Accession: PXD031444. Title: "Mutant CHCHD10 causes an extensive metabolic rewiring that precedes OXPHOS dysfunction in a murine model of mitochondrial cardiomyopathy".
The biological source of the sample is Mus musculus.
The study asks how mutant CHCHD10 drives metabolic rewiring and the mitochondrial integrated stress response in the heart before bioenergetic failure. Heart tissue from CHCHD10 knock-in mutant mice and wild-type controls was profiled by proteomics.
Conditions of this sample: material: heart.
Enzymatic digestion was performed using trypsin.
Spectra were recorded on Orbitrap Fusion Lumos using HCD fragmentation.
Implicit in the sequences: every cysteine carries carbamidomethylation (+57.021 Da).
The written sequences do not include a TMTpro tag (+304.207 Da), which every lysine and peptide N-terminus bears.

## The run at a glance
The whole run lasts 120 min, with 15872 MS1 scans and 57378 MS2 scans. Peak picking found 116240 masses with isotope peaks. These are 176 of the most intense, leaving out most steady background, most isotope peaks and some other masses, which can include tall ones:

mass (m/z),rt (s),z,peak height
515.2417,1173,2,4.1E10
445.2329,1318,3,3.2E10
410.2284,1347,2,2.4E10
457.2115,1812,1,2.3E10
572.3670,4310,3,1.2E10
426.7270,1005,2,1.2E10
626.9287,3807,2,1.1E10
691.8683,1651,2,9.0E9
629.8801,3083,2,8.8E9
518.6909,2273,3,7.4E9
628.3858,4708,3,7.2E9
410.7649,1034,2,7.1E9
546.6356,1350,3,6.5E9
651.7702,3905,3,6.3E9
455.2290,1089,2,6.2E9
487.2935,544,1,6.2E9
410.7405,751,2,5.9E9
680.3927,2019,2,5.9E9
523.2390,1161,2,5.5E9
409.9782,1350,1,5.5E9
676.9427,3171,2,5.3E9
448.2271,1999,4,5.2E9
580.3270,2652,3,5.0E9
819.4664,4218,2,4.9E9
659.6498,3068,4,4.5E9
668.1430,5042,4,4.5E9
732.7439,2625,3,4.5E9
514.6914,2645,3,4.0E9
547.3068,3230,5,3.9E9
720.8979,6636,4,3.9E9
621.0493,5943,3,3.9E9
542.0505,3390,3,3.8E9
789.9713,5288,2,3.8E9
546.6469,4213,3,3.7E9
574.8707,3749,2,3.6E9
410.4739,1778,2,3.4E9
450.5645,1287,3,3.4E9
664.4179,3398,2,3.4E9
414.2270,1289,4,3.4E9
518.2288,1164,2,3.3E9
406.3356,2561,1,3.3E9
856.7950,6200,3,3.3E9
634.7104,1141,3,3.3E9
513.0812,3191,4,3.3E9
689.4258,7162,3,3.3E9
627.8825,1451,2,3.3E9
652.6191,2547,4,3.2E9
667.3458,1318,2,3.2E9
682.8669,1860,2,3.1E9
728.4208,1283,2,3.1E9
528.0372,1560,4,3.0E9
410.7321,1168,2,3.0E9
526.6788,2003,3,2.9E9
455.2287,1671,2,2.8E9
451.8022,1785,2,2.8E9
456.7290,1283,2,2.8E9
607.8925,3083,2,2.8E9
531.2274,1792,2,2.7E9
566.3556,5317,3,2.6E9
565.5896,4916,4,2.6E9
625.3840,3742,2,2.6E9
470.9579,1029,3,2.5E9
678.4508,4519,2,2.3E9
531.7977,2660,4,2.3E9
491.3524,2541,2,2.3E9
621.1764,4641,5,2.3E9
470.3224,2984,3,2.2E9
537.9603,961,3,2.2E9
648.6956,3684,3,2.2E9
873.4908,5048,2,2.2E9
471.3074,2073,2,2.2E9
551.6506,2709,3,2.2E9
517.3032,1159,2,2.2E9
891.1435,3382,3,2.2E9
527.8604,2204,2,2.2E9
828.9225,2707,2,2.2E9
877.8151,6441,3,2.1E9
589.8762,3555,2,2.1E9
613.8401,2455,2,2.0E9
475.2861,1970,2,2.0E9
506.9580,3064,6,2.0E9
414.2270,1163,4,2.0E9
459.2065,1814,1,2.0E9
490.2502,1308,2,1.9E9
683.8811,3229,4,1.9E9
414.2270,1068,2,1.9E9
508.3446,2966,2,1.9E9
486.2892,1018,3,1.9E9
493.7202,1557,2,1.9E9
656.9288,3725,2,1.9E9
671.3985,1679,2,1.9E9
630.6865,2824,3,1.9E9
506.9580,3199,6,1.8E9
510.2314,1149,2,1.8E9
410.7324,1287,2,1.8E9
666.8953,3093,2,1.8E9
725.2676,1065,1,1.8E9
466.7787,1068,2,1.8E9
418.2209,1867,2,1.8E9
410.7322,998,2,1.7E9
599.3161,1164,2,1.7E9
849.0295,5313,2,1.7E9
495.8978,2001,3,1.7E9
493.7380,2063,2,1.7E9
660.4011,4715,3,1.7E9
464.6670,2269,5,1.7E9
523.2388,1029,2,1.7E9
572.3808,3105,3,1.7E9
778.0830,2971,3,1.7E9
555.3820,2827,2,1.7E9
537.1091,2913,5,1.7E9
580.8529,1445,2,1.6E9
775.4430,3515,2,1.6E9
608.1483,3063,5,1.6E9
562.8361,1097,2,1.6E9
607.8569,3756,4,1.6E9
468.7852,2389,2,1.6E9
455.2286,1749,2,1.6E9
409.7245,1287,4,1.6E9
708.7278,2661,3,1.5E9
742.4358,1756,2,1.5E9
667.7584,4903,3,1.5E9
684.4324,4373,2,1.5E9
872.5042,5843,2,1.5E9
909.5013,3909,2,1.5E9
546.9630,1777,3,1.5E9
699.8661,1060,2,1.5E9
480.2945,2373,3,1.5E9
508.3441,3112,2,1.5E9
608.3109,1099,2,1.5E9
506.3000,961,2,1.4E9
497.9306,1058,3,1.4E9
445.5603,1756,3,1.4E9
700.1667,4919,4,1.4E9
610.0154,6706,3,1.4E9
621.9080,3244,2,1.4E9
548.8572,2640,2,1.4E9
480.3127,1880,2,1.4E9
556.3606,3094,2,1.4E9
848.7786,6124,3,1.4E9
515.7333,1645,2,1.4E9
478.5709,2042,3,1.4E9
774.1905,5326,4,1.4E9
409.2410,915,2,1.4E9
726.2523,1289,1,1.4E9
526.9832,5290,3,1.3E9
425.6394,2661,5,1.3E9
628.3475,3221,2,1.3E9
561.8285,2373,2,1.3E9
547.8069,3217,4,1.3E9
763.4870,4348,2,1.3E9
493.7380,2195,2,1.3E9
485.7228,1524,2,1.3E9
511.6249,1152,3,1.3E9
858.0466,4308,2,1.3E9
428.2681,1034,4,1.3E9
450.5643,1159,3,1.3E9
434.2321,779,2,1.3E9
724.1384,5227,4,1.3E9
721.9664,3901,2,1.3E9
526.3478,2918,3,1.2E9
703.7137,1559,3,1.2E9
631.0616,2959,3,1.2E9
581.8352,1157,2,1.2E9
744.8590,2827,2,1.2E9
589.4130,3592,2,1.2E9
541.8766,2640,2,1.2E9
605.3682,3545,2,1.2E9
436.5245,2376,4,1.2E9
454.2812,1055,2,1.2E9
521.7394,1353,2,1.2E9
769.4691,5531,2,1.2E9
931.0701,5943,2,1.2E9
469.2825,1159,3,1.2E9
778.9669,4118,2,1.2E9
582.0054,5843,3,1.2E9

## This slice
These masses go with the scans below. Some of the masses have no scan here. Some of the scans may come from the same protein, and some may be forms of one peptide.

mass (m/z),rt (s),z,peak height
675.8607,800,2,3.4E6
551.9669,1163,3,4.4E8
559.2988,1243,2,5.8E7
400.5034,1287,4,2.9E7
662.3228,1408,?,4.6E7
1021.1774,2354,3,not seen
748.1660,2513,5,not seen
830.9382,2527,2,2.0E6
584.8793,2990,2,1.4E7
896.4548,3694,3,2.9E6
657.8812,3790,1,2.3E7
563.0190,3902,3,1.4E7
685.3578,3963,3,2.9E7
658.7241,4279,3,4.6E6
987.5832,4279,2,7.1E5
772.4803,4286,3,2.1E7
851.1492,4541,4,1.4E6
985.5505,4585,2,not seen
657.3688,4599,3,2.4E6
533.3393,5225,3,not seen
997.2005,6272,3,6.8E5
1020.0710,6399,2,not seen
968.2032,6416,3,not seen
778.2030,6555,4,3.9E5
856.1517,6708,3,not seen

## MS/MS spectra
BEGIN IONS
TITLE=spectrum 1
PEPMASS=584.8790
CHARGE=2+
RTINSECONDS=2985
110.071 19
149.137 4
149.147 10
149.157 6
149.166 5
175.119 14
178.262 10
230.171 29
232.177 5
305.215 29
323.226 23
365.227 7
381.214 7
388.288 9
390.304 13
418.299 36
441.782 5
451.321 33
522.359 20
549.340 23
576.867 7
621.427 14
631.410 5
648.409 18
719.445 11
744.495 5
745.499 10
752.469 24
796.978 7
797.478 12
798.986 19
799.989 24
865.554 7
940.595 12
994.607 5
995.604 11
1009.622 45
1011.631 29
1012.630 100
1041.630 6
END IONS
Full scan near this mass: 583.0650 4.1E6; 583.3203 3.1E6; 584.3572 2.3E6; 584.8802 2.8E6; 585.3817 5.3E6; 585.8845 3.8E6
Leading candidate: LVNLHLR
Probability: 0.85
Protein: Ferritin light chain 1 (Ftl1, P29391)
Labelled peaks: b1 (418.30); cleaved tag (305.22); Imm-H (110.07); y1 (175.12); a1 (390.30); b3 (631.41); b4 (744.50)

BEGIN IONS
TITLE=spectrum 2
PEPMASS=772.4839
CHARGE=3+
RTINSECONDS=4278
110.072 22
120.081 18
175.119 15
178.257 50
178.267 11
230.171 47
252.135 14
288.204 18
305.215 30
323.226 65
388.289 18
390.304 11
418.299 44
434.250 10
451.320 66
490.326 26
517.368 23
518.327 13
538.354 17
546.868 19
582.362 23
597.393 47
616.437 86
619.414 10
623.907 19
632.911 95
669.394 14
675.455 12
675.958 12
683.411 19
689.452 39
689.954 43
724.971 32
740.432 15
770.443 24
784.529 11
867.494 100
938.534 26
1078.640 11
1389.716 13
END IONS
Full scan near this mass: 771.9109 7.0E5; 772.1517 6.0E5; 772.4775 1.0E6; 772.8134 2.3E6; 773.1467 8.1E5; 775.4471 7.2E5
Leading candidate: EKLTLALKENSR with an M+1 precursor
Probability: 0.98
Protein: Ninein-like protein (Ninl, Q6ZQ12)
Labelled peaks: b6^2 (632.91); b5^2 (597.39); b7^2 iso1 (689.95); b7^2 (689.45); cleaved tag (305.22); b3^2 (490.33); b6-18^2 (623.91); y1 (175.12)

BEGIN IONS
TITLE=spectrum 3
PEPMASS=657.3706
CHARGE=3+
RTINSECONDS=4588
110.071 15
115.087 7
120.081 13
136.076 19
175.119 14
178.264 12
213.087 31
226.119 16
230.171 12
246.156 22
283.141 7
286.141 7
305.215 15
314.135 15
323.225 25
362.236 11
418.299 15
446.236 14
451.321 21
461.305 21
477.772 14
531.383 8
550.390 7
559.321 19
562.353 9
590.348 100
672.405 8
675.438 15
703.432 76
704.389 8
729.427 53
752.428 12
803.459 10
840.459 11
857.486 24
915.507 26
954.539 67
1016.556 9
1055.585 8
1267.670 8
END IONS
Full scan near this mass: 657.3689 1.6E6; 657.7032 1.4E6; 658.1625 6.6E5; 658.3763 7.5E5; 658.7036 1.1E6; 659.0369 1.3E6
Leading candidate: GVELPDTPQGLIAEAR
Probability: 0.99
Protein: Endoglin (Eng, Q63961)
Labelled peaks: b3 (590.35); b4 (703.43); y9 (954.54); y7 (729.43); int PD (213.09); b6 (915.51); y8 (857.49); y2 (246.16); b2 (461.31); y5 (559.32); int PQ (226.12); cleaved tag (305.22); int PDT (314.14); a4 (675.44); y9^2 (477.77); y1 (175.12); y4 (446.24); y8-17 (840.46); b1 (362.24); b7 (1016.56); a3 (562.35); y6 (672.41); y12 (1267.67); y10 (1055.59); int PQG (283.14)

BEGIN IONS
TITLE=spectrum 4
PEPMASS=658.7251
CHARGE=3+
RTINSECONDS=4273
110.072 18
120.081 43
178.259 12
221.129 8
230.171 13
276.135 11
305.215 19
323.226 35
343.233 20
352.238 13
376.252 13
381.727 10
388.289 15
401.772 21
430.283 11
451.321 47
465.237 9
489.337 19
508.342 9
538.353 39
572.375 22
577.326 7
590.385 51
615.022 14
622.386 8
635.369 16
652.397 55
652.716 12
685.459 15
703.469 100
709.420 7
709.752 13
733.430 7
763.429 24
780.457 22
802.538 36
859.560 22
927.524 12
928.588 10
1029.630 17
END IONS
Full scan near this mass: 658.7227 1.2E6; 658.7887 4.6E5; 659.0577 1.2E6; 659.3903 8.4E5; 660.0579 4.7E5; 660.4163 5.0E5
Leading candidate: AITLVGSTFQNSK
Probability: 0.99
Protein: Myosin light chain kinase 3 (Mylk3, Q3UIZ8)
Labelled peaks: b4 (703.47); y3 (652.40); b3 (590.39); y1 (451.32); Imm-F (120.08); y2 (538.35); b5 (802.54); y4-17 (763.43); b3-18 (572.38); y4 (780.46); b6 (859.56); cleaved tag (305.22); b2 (489.34); b8-18 (1029.63); y3-17 (635.37); b4-18 (685.46); b1 (376.25); precursor-18^3 (652.72); y5 (927.52); int FQ (276.14); b7-18 (928.59); y4-18^2 (381.73)

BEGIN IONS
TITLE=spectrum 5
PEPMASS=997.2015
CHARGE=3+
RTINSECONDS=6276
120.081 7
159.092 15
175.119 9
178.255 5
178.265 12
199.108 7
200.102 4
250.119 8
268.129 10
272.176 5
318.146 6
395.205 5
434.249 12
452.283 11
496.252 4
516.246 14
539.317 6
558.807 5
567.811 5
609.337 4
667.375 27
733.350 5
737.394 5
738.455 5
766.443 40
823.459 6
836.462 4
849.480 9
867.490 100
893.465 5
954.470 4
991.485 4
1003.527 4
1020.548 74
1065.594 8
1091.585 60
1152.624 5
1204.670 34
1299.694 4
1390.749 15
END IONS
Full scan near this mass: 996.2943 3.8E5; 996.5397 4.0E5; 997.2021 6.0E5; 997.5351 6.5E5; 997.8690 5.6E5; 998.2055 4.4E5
Leading candidate: FSQVTPTSFTAQWIAPSVQLTGYR
Probability: 0.99
Protein: Fibronectin (Fn1, P11276)
Labelled peaks: b5 (867.49); y9 (1020.55); y10 (1091.59); b4 (766.44); y11 (1204.67); b3 (667.38); y12 (1390.75); Imm-W (159.09); b1 (452.28); y1 (175.12); b5-18 (849.48); b7 (1065.59); int TP (199.11); Imm-F (120.08); b2 (539.32); y3 (395.21); b8 (1152.62); y6 (737.39); y5 (609.34); b9 (1299.69); y9-17 (1003.53); y7 (836.46); y4 (496.25); int AQ (200.10)

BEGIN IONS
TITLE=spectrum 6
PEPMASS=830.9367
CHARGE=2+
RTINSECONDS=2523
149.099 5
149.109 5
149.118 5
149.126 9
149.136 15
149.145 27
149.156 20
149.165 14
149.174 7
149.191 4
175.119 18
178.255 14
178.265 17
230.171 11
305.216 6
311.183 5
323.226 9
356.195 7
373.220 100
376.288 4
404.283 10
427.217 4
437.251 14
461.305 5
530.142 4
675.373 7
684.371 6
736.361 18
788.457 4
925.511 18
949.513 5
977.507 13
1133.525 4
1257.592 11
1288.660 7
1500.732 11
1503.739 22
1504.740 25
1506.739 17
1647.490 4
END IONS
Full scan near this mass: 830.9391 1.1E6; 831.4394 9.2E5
Leading candidate: VGCDLQPVDPTR
Probability: 0.99
Protein: Endoglin (Eng, Q63961)
Labelled peaks: y3 (373.22); b4 (736.36); y8 (925.51); y1 (175.12); b6 (977.51); y11 (1257.59); b1 (404.28); b9 (1288.66); y3-17 (356.20); y6 (684.37); cleaved tag (305.22); a6 (949.51); b2 (461.31); a1 (376.29)

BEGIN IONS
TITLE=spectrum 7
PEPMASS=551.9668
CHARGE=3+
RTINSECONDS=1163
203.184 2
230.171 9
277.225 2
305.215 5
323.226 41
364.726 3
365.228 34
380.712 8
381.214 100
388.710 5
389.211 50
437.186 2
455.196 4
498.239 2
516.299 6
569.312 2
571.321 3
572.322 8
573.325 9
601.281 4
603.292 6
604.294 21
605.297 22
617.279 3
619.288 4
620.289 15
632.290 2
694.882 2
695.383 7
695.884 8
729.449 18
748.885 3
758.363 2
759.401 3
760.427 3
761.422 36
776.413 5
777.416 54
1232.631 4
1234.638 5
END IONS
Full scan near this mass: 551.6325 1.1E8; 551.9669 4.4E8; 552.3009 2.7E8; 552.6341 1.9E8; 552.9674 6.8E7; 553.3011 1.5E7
Leading candidate: no peptide assigned

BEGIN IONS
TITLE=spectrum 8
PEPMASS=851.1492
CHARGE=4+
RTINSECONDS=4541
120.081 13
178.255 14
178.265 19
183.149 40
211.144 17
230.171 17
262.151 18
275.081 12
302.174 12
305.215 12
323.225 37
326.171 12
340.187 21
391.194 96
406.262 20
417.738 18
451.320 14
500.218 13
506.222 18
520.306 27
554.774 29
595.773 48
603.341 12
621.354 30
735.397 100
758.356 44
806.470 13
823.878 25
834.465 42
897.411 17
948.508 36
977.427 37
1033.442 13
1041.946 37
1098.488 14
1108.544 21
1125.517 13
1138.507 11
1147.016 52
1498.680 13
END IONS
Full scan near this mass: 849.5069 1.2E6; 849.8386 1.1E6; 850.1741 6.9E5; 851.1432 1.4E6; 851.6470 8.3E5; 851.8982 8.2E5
Leading candidate: TNTNVNCPIECFMPLDVQADRDDSRE with an M+1 precursor
Probability: 0.99
Protein: Fibronectin (Fn1, P11276)
Labelled peaks: b4 (735.40); y3 (391.19); y19^2 (1147.02); y10^2 (595.77); y13^2 (758.36); b5 (834.47); int PI-28 (183.15); y16^2 (977.43); y17^2 (1041.95); b6 (948.51); b3 (621.35); b2 (520.31); y14^2 (823.88); int PIE (340.19); b7 (1108.54); b1 (406.26); y4 (506.22); int PI (211.14); y15^2 (897.41); y18^2 (1098.49); int CPIE (500.22); y17-17^2 (1033.44); a5 (806.47); y13-17 (1498.68); Imm-F (120.08); cleaved tag (305.22); int NC (275.08); int PLD (326.17); b3-18 (603.34); y19-17^2 (1138.51)

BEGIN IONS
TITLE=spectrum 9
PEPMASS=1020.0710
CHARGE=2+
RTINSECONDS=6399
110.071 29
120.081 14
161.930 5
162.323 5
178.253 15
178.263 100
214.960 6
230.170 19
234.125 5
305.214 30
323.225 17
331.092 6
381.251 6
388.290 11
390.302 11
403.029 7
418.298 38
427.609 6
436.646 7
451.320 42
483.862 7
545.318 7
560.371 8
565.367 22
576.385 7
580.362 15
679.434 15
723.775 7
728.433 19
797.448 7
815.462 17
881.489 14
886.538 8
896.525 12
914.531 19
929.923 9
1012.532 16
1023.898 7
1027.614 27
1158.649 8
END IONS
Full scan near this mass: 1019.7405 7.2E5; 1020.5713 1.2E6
Leading candidate: LFYSVLMSDVEK
Probability: 0.99
Protein: NADP-dependent malic enzyme (Me1, P06801)
Labelled peaks: y1 (451.32); b1 (418.30); cleaved tag (305.21); b6 (1027.61); b2 (565.37); b5 (914.53); b3 (728.43); b4 (815.46); y6 (1012.53); y3 (679.43); y2 (580.36); Imm-F (120.08); y5 (881.49); b5-18 (896.53); a1 (390.30); b7 (1158.65); a5 (886.54); b4-18 (797.45)

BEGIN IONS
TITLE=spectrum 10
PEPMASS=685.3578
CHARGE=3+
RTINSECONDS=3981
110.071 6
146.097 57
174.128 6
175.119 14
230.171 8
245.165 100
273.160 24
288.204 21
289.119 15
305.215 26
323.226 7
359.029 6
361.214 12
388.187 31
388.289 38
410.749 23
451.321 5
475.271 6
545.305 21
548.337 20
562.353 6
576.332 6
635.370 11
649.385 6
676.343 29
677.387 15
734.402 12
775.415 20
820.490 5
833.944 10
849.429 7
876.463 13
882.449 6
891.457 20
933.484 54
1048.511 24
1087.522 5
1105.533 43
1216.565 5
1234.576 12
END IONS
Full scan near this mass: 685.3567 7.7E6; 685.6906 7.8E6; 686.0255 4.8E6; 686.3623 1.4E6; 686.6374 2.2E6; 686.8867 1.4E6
Leading candidate: unassigned

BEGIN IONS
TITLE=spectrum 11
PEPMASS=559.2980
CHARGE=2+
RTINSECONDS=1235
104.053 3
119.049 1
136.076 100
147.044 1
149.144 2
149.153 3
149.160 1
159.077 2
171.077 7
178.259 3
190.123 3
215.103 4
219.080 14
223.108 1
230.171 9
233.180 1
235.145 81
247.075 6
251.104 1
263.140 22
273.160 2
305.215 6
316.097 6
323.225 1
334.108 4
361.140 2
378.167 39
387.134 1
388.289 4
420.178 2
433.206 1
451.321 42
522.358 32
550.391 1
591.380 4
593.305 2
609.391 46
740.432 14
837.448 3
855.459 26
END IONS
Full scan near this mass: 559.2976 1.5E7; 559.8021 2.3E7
Leading candidate: no reliable match

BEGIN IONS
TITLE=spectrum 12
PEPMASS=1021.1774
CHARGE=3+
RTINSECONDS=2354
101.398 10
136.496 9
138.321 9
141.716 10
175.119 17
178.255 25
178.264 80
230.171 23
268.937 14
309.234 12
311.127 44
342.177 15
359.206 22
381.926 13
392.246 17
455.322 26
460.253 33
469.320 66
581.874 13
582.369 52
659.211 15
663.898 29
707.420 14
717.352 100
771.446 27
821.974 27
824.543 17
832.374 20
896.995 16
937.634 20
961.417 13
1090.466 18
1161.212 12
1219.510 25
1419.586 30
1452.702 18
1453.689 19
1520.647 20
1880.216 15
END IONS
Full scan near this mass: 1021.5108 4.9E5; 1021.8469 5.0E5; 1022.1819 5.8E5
Leading candidate: SKLPEYSQTAEEEEDQETPSR
Probability: 0.99
Protein: Apoptotic chromatin condensation inducer in the nucleus (Acin1, Q9JIX8)
Labelled peaks: y6 (717.35); b3^2 (469.32); b5^2 (582.37); y4 (460.25); y12 (1419.59); b6^2 (663.90); b9^2 (821.97); b8^2 (771.45); y10 (1219.51); y3 (359.21); y13 (1520.65); y7 (832.37); b3 (937.63); y9 (1090.47); y1 (175.12); b1 (392.25); b2 (824.54); y3-17 (342.18); b7^2 (707.42); y8 (961.42)

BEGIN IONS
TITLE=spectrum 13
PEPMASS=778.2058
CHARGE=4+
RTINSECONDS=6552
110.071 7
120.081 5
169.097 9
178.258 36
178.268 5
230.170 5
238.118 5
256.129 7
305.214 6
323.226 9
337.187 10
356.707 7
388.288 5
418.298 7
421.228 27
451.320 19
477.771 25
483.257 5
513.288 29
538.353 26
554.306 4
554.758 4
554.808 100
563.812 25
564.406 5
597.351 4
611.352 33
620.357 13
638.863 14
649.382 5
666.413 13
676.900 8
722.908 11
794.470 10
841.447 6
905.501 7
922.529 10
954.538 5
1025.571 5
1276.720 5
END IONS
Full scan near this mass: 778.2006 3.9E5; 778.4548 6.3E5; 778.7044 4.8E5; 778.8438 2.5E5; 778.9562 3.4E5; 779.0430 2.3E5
Leading candidate: HAAQELATLLLSLPAPASVQQQSK
Probability: 0.99
Protein: E3 ubiquitin-protein ligase UBR4 (Ubr4, A2AN08)
Labelled peaks: b9-18^2 (611.35); b7^2 (513.29); b5^2 (421.23); y2 (538.35); b8^2 (563.81); b6^2 (477.77); y1 (451.32); y9^2 (638.86); y3 (666.41); b9^2 (620.36); y11^2 (722.91); y5 (922.53); y4 (794.47); int PAPA (337.19); int PA (169.10); b10^2 (676.90); y5-17 (905.50); Imm-H (110.07); int PAS (256.13); b4^2 (356.71); b5 (841.45); cleaved tag (305.21); int PASVQ (483.26); y9 (1276.72); y3-17 (649.38); b7 (1025.57); int PAS-18 (238.12); b6 (954.54)

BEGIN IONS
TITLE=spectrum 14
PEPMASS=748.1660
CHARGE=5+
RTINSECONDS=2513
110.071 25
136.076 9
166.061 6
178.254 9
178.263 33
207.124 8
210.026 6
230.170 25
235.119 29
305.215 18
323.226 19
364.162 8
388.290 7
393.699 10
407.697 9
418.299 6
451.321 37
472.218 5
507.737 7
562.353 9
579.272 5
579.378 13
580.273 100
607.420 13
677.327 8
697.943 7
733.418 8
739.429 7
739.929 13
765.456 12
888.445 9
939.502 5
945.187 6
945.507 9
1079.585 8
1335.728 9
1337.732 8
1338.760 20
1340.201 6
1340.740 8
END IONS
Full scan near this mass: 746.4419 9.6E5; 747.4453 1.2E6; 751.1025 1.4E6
Leading candidate: CDPHEATCYDDGKTYHVGEQWQK
Probability: 0.90
Protein: Fibronectin (Fn1, P11276)
Labelled peaks: b2 (580.27); y1 (451.32); int PH (235.12); Imm-H (110.07); cleaved tag (305.22); y2 (579.38); y3 (765.46); Imm-Y (136.08); b4^2 (407.70); y2-17 (562.35); b3 (677.33); int PH-28 (207.12); y6 (1079.59); int PHE (364.16); b6^2 (507.74); b5^2 (472.22)

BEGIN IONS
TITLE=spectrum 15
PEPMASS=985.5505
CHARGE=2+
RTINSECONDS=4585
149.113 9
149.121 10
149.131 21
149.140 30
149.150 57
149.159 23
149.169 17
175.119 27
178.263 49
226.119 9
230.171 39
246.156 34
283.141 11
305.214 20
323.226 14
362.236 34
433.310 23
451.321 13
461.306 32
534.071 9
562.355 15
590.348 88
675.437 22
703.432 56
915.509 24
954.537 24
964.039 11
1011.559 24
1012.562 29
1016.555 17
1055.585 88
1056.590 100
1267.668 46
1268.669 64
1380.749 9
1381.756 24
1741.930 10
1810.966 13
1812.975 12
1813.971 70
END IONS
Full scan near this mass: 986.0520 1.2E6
The same neutral mass as scan 3, in a different charge state and at about the same time. Recurring here: scan 3's b4, b6, b7, y1, y2, y9, y10 and y12.
Leading candidate: GVELPDTPQGLIAEAR
Probability: 0.99
Protein: Endoglin (Eng, Q63961)
Labelled peaks: y10 iso1 (1056.59); b3 (590.35); y10 (1055.59); y12 iso1 (1268.67); b4 (703.43); y12 (1267.67); y2 (246.16); b1 (362.24); b2 (461.31); y1 (175.12); b6 (915.51); y9 (954.54); a2 (433.31); a4 (675.44); cleaved tag (305.21); b7 (1016.56); a3 (562.36); int PQG (283.14); y13 (1380.75); int PQ (226.12)

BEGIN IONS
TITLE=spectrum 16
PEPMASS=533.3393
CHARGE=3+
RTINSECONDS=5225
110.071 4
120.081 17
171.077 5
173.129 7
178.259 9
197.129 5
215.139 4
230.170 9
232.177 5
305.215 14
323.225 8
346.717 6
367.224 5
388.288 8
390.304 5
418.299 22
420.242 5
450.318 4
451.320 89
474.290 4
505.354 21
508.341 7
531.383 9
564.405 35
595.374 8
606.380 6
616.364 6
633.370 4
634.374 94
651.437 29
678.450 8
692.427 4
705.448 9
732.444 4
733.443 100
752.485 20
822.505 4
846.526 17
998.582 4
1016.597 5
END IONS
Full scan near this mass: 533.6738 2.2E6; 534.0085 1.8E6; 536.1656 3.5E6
Leading candidate: ISEVLTSLK
Probability: 0.99
Protein: Myosin light chain kinase 3 (Mylk3, Q3UIZ8)
Labelled peaks: b4 (733.44); b3 (634.37); y1 (451.32); y2 (564.41); y3 (651.44); b1 (418.30); y4 (752.49); b5 (846.53); cleaved tag (305.22); a4 (705.45); a3 (606.38); b3-18 (616.36); a1 (390.30); int LT-18 (197.13); b7-18 (1016.60); int LT (215.14)

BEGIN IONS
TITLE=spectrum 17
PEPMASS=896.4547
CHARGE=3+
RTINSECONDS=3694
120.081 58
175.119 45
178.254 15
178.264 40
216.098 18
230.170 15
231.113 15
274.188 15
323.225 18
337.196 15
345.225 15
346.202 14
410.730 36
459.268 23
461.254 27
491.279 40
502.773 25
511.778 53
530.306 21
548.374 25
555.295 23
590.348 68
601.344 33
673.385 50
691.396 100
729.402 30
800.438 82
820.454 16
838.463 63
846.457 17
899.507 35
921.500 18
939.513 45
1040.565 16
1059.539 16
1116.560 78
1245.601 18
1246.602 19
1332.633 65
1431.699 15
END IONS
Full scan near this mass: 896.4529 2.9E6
Leading candidate: GEVTFTTSQVSEGCVAQAANAVR with an M+1 precursor
Probability: 0.99
Protein: Endoglin (Eng, Q63961)
Labelled peaks: b4 (691.40); y8 (800.44); y11 (1116.56); b3 (590.35); y13 (1332.63); b5 (838.46); Imm-F (120.08); b4-18 (673.39); y1 (175.12); b6 (939.51); b2 (491.28); y9 (899.51); y6 (601.34); y7 (729.40); y4 (459.27); y5 (530.31); y12 iso1 (1246.60); int SQ (216.10); y12 (1245.60); b6-18 (921.50); y10 (1059.54); b7 (1040.57); b5-18 (820.45); y14 (1431.70); y2 (274.19); y3 (345.23)

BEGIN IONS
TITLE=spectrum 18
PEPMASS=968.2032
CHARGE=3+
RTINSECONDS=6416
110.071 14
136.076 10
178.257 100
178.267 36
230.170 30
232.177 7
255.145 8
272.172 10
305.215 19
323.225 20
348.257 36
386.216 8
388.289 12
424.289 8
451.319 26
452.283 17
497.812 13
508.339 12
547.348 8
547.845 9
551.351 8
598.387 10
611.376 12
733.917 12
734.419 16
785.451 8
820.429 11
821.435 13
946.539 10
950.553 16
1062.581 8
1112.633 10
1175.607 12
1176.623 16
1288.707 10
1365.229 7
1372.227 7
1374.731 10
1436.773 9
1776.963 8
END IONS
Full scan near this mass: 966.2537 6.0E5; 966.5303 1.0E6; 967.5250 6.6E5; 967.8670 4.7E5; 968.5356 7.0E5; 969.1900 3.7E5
Leading candidate: QKEVQMNFLNQLTSVFNPR with an M+1 precursor
Probability: 0.98
Protein: E3 ubiquitin-protein ligase UBR4 (Ubr4, A2AN08)
Labelled peaks: cleaved tag (305.22); b7^2 iso1 (734.42); b3^2 (497.81); y7 iso1 (821.44); b7^2 (733.92); y10 (1175.61); b5^2 (611.38); y7 (820.43); y2 (272.17); y11 (1288.71); b4^2 iso1 (547.85); b4^2 (547.35); b2-18^2 (424.29); y3 (386.22); y2-17 (255.15)

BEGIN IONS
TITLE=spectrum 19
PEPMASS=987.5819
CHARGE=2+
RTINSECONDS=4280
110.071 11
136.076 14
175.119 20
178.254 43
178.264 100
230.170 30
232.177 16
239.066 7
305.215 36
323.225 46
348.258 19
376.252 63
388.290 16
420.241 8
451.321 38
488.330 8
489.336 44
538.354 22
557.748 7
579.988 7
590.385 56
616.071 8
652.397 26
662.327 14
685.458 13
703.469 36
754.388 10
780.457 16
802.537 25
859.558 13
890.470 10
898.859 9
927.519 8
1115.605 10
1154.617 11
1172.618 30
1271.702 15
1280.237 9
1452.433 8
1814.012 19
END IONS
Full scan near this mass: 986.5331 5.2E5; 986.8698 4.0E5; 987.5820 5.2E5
Same neutral mass as scan 4, at another charge and at about the same time. Recurring here: scan 4's b4, b5, b6, y1, y2, y3, y4 and y5.
Leading candidate: AITLVGSTFQNSK
Probability: 0.99
Protein: Myosin light chain kinase 3 (Mylk3, Q3UIZ8)
Labelled peaks: b1 (376.25); b3 (590.39); b2 (489.34); y1 (451.32); b4 (703.47); cleaved tag (305.22); y8 (1172.62); y3 (652.40); b5 (802.54); y2 (538.35); a1 (348.26); y4 (780.46); y9 (1271.70); b4-18 (685.46); b6 (859.56); y8-18 (1154.62); y7 (1115.61); y5 (927.52)

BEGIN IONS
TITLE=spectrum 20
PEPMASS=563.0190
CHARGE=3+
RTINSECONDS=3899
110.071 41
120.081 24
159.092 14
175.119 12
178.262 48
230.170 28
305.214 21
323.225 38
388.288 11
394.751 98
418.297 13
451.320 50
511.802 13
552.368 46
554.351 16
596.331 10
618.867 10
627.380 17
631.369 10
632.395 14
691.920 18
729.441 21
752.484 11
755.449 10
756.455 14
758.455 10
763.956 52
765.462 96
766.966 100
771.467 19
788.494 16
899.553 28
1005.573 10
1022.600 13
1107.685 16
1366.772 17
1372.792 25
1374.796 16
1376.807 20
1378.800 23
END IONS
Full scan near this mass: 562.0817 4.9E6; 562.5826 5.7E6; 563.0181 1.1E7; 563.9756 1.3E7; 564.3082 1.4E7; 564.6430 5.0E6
Leading candidate: IRVDFSITK
Probability: 0.99
Protein: Transformer-2 protein homolog beta (Tra2b, P62996)
Labelled peaks: b4^2 (394.75); y1 (451.32); y2 (552.37); y5 (899.55); Imm-F (120.08); cleaved tag (305.21); b4-17 (771.47); b4 (788.49); b6^2 (511.80); b1 (418.30); b6 (1022.60); y4 (752.48); b6-17 (1005.57); b8^2 (618.87)

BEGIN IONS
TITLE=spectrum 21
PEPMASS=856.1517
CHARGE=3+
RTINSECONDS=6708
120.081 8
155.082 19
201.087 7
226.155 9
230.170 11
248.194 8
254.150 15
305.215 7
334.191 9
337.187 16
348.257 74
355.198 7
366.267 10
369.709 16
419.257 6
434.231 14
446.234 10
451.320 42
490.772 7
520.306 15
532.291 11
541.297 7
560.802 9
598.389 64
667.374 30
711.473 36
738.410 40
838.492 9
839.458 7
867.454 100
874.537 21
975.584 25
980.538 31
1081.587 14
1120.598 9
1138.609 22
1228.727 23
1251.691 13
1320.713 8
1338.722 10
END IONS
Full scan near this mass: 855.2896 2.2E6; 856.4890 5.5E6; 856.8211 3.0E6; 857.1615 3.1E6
Leading candidate: NTFAEITGLSPGVTYLFK
Probability: 0.99
Protein: Fibronectin (Fn1, P11276)
Labelled peaks: b5 (867.45); y2 (598.39); y1 (451.32); b4 (738.41); y3 (711.47); b6 (980.54); b3 (667.37); y5 (975.58); y8 (1228.73); b8 (1138.61); y4 (874.54); int PG (155.08); int PGV (254.15); b2 (520.31); b7 (1081.59); b9 (1251.69); b10 (1338.72); b8-18 (1120.60); Imm-F (120.08); b10-18 (1320.71); a5 (839.46); int GLSP (355.20); int AE (201.09); cleaved tag (305.22); b1 (419.26)

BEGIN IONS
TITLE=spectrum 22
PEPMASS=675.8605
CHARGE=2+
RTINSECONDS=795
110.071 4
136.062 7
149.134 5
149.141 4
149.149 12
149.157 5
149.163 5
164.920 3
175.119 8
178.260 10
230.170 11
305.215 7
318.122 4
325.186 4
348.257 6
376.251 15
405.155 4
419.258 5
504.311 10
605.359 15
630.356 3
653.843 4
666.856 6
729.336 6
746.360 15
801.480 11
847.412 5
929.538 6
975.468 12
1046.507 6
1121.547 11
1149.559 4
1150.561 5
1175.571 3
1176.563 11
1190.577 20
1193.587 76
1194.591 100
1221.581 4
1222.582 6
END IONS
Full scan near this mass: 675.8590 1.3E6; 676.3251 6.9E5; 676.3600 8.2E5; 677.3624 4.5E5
Leading candidate: AQTPVQSCR
Probability: 0.99
Protein: Endoglin (Eng, Q63961)
Labelled peaks: b1 (376.25); y6 (746.36); b3 (605.36); y8 (975.47); b5 (801.48); b2 (504.31); y1 (175.12); cleaved tag (305.22); b6 (929.54); y6-17 (729.34); precursor-18^2 (666.86); a1 (348.26); y7 (847.41); int PVQ (325.19); y2-17 (318.12); y3-17 (405.16)

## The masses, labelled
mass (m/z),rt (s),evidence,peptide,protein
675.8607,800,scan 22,AQTPVQSCR,Eng
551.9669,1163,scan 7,unknown,-
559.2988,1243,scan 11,unknown,-
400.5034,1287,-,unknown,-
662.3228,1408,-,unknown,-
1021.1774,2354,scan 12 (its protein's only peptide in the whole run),SKLPEYSQTAEEEEDQETPSR,Acin1 (rests on one peptide)
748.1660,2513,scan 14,CDPHEATCYDDGKTYHVGEQWQK,Fn1
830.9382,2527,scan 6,VGCDLQPVDPTR,Eng
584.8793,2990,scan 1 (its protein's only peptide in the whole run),LVNLHLR,Ftl1 (rests on one peptide)
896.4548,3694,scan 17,GEVTFTTSQVSEGCVAQAANAVR with an M+1 precursor,Eng
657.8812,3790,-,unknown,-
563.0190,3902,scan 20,IRVDFSITK,Tra2b
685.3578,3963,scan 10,unknown,-
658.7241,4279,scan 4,AITLVGSTFQNSK,Mylk3
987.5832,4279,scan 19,AITLVGSTFQNSK,Mylk3
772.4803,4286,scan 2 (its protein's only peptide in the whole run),EKLTLALKENSR with an M+1 precursor,Ninl (rests on one peptide)
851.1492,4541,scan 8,TNTNVNCPIECFMPLDVQADRDDSRE with an M+1 precursor,Fn1
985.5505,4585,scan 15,GVELPDTPQGLIAEAR,Eng
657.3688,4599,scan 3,GVELPDTPQGLIAEAR,Eng
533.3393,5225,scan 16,ISEVLTSLK,Mylk3
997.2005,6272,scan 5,FSQVTPTSFTAQWIAPSVQLTGYR,Fn1
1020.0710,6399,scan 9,LFYSVLMSDVEK,Me1
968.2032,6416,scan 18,QKEVQMNFLNQLTSVFNPR with an M+1 precursor,Ubr4
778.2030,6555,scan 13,HAAQELATLLLSLPAPASVQQQSK,Ubr4
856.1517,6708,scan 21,NTFAEITGLSPGVTYLFK,Fn1

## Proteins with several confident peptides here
- Scans 3, 6, 15, 17 and 22: 4 peptides of Endoglin (Eng, Q63961). These scans cover residues 29-63, 202-210 and 289-304 of its 653 residues.
- Scans 4, 16 and 19: 2 peptides of Myosin light chain kinase 3 (Mylk3, Q3UIZ8). These scans cover residues 127-139 and 271-279 of its 795 residues.
- Scans 5, 8, 14 and 21: 4 peptides of Fibronectin (Fn1, P11276). These scans cover residues 958-975, 1820-1843, 2378-2400 and 2452-2477 of its 2477 residues.
- Scans 13 and 18: 2 peptides of E3 ubiquitin-protein ligase UBR4 (Ubr4, A2AN08). These scans cover residues 186-204 and 2501-2524 of its 5180 residues.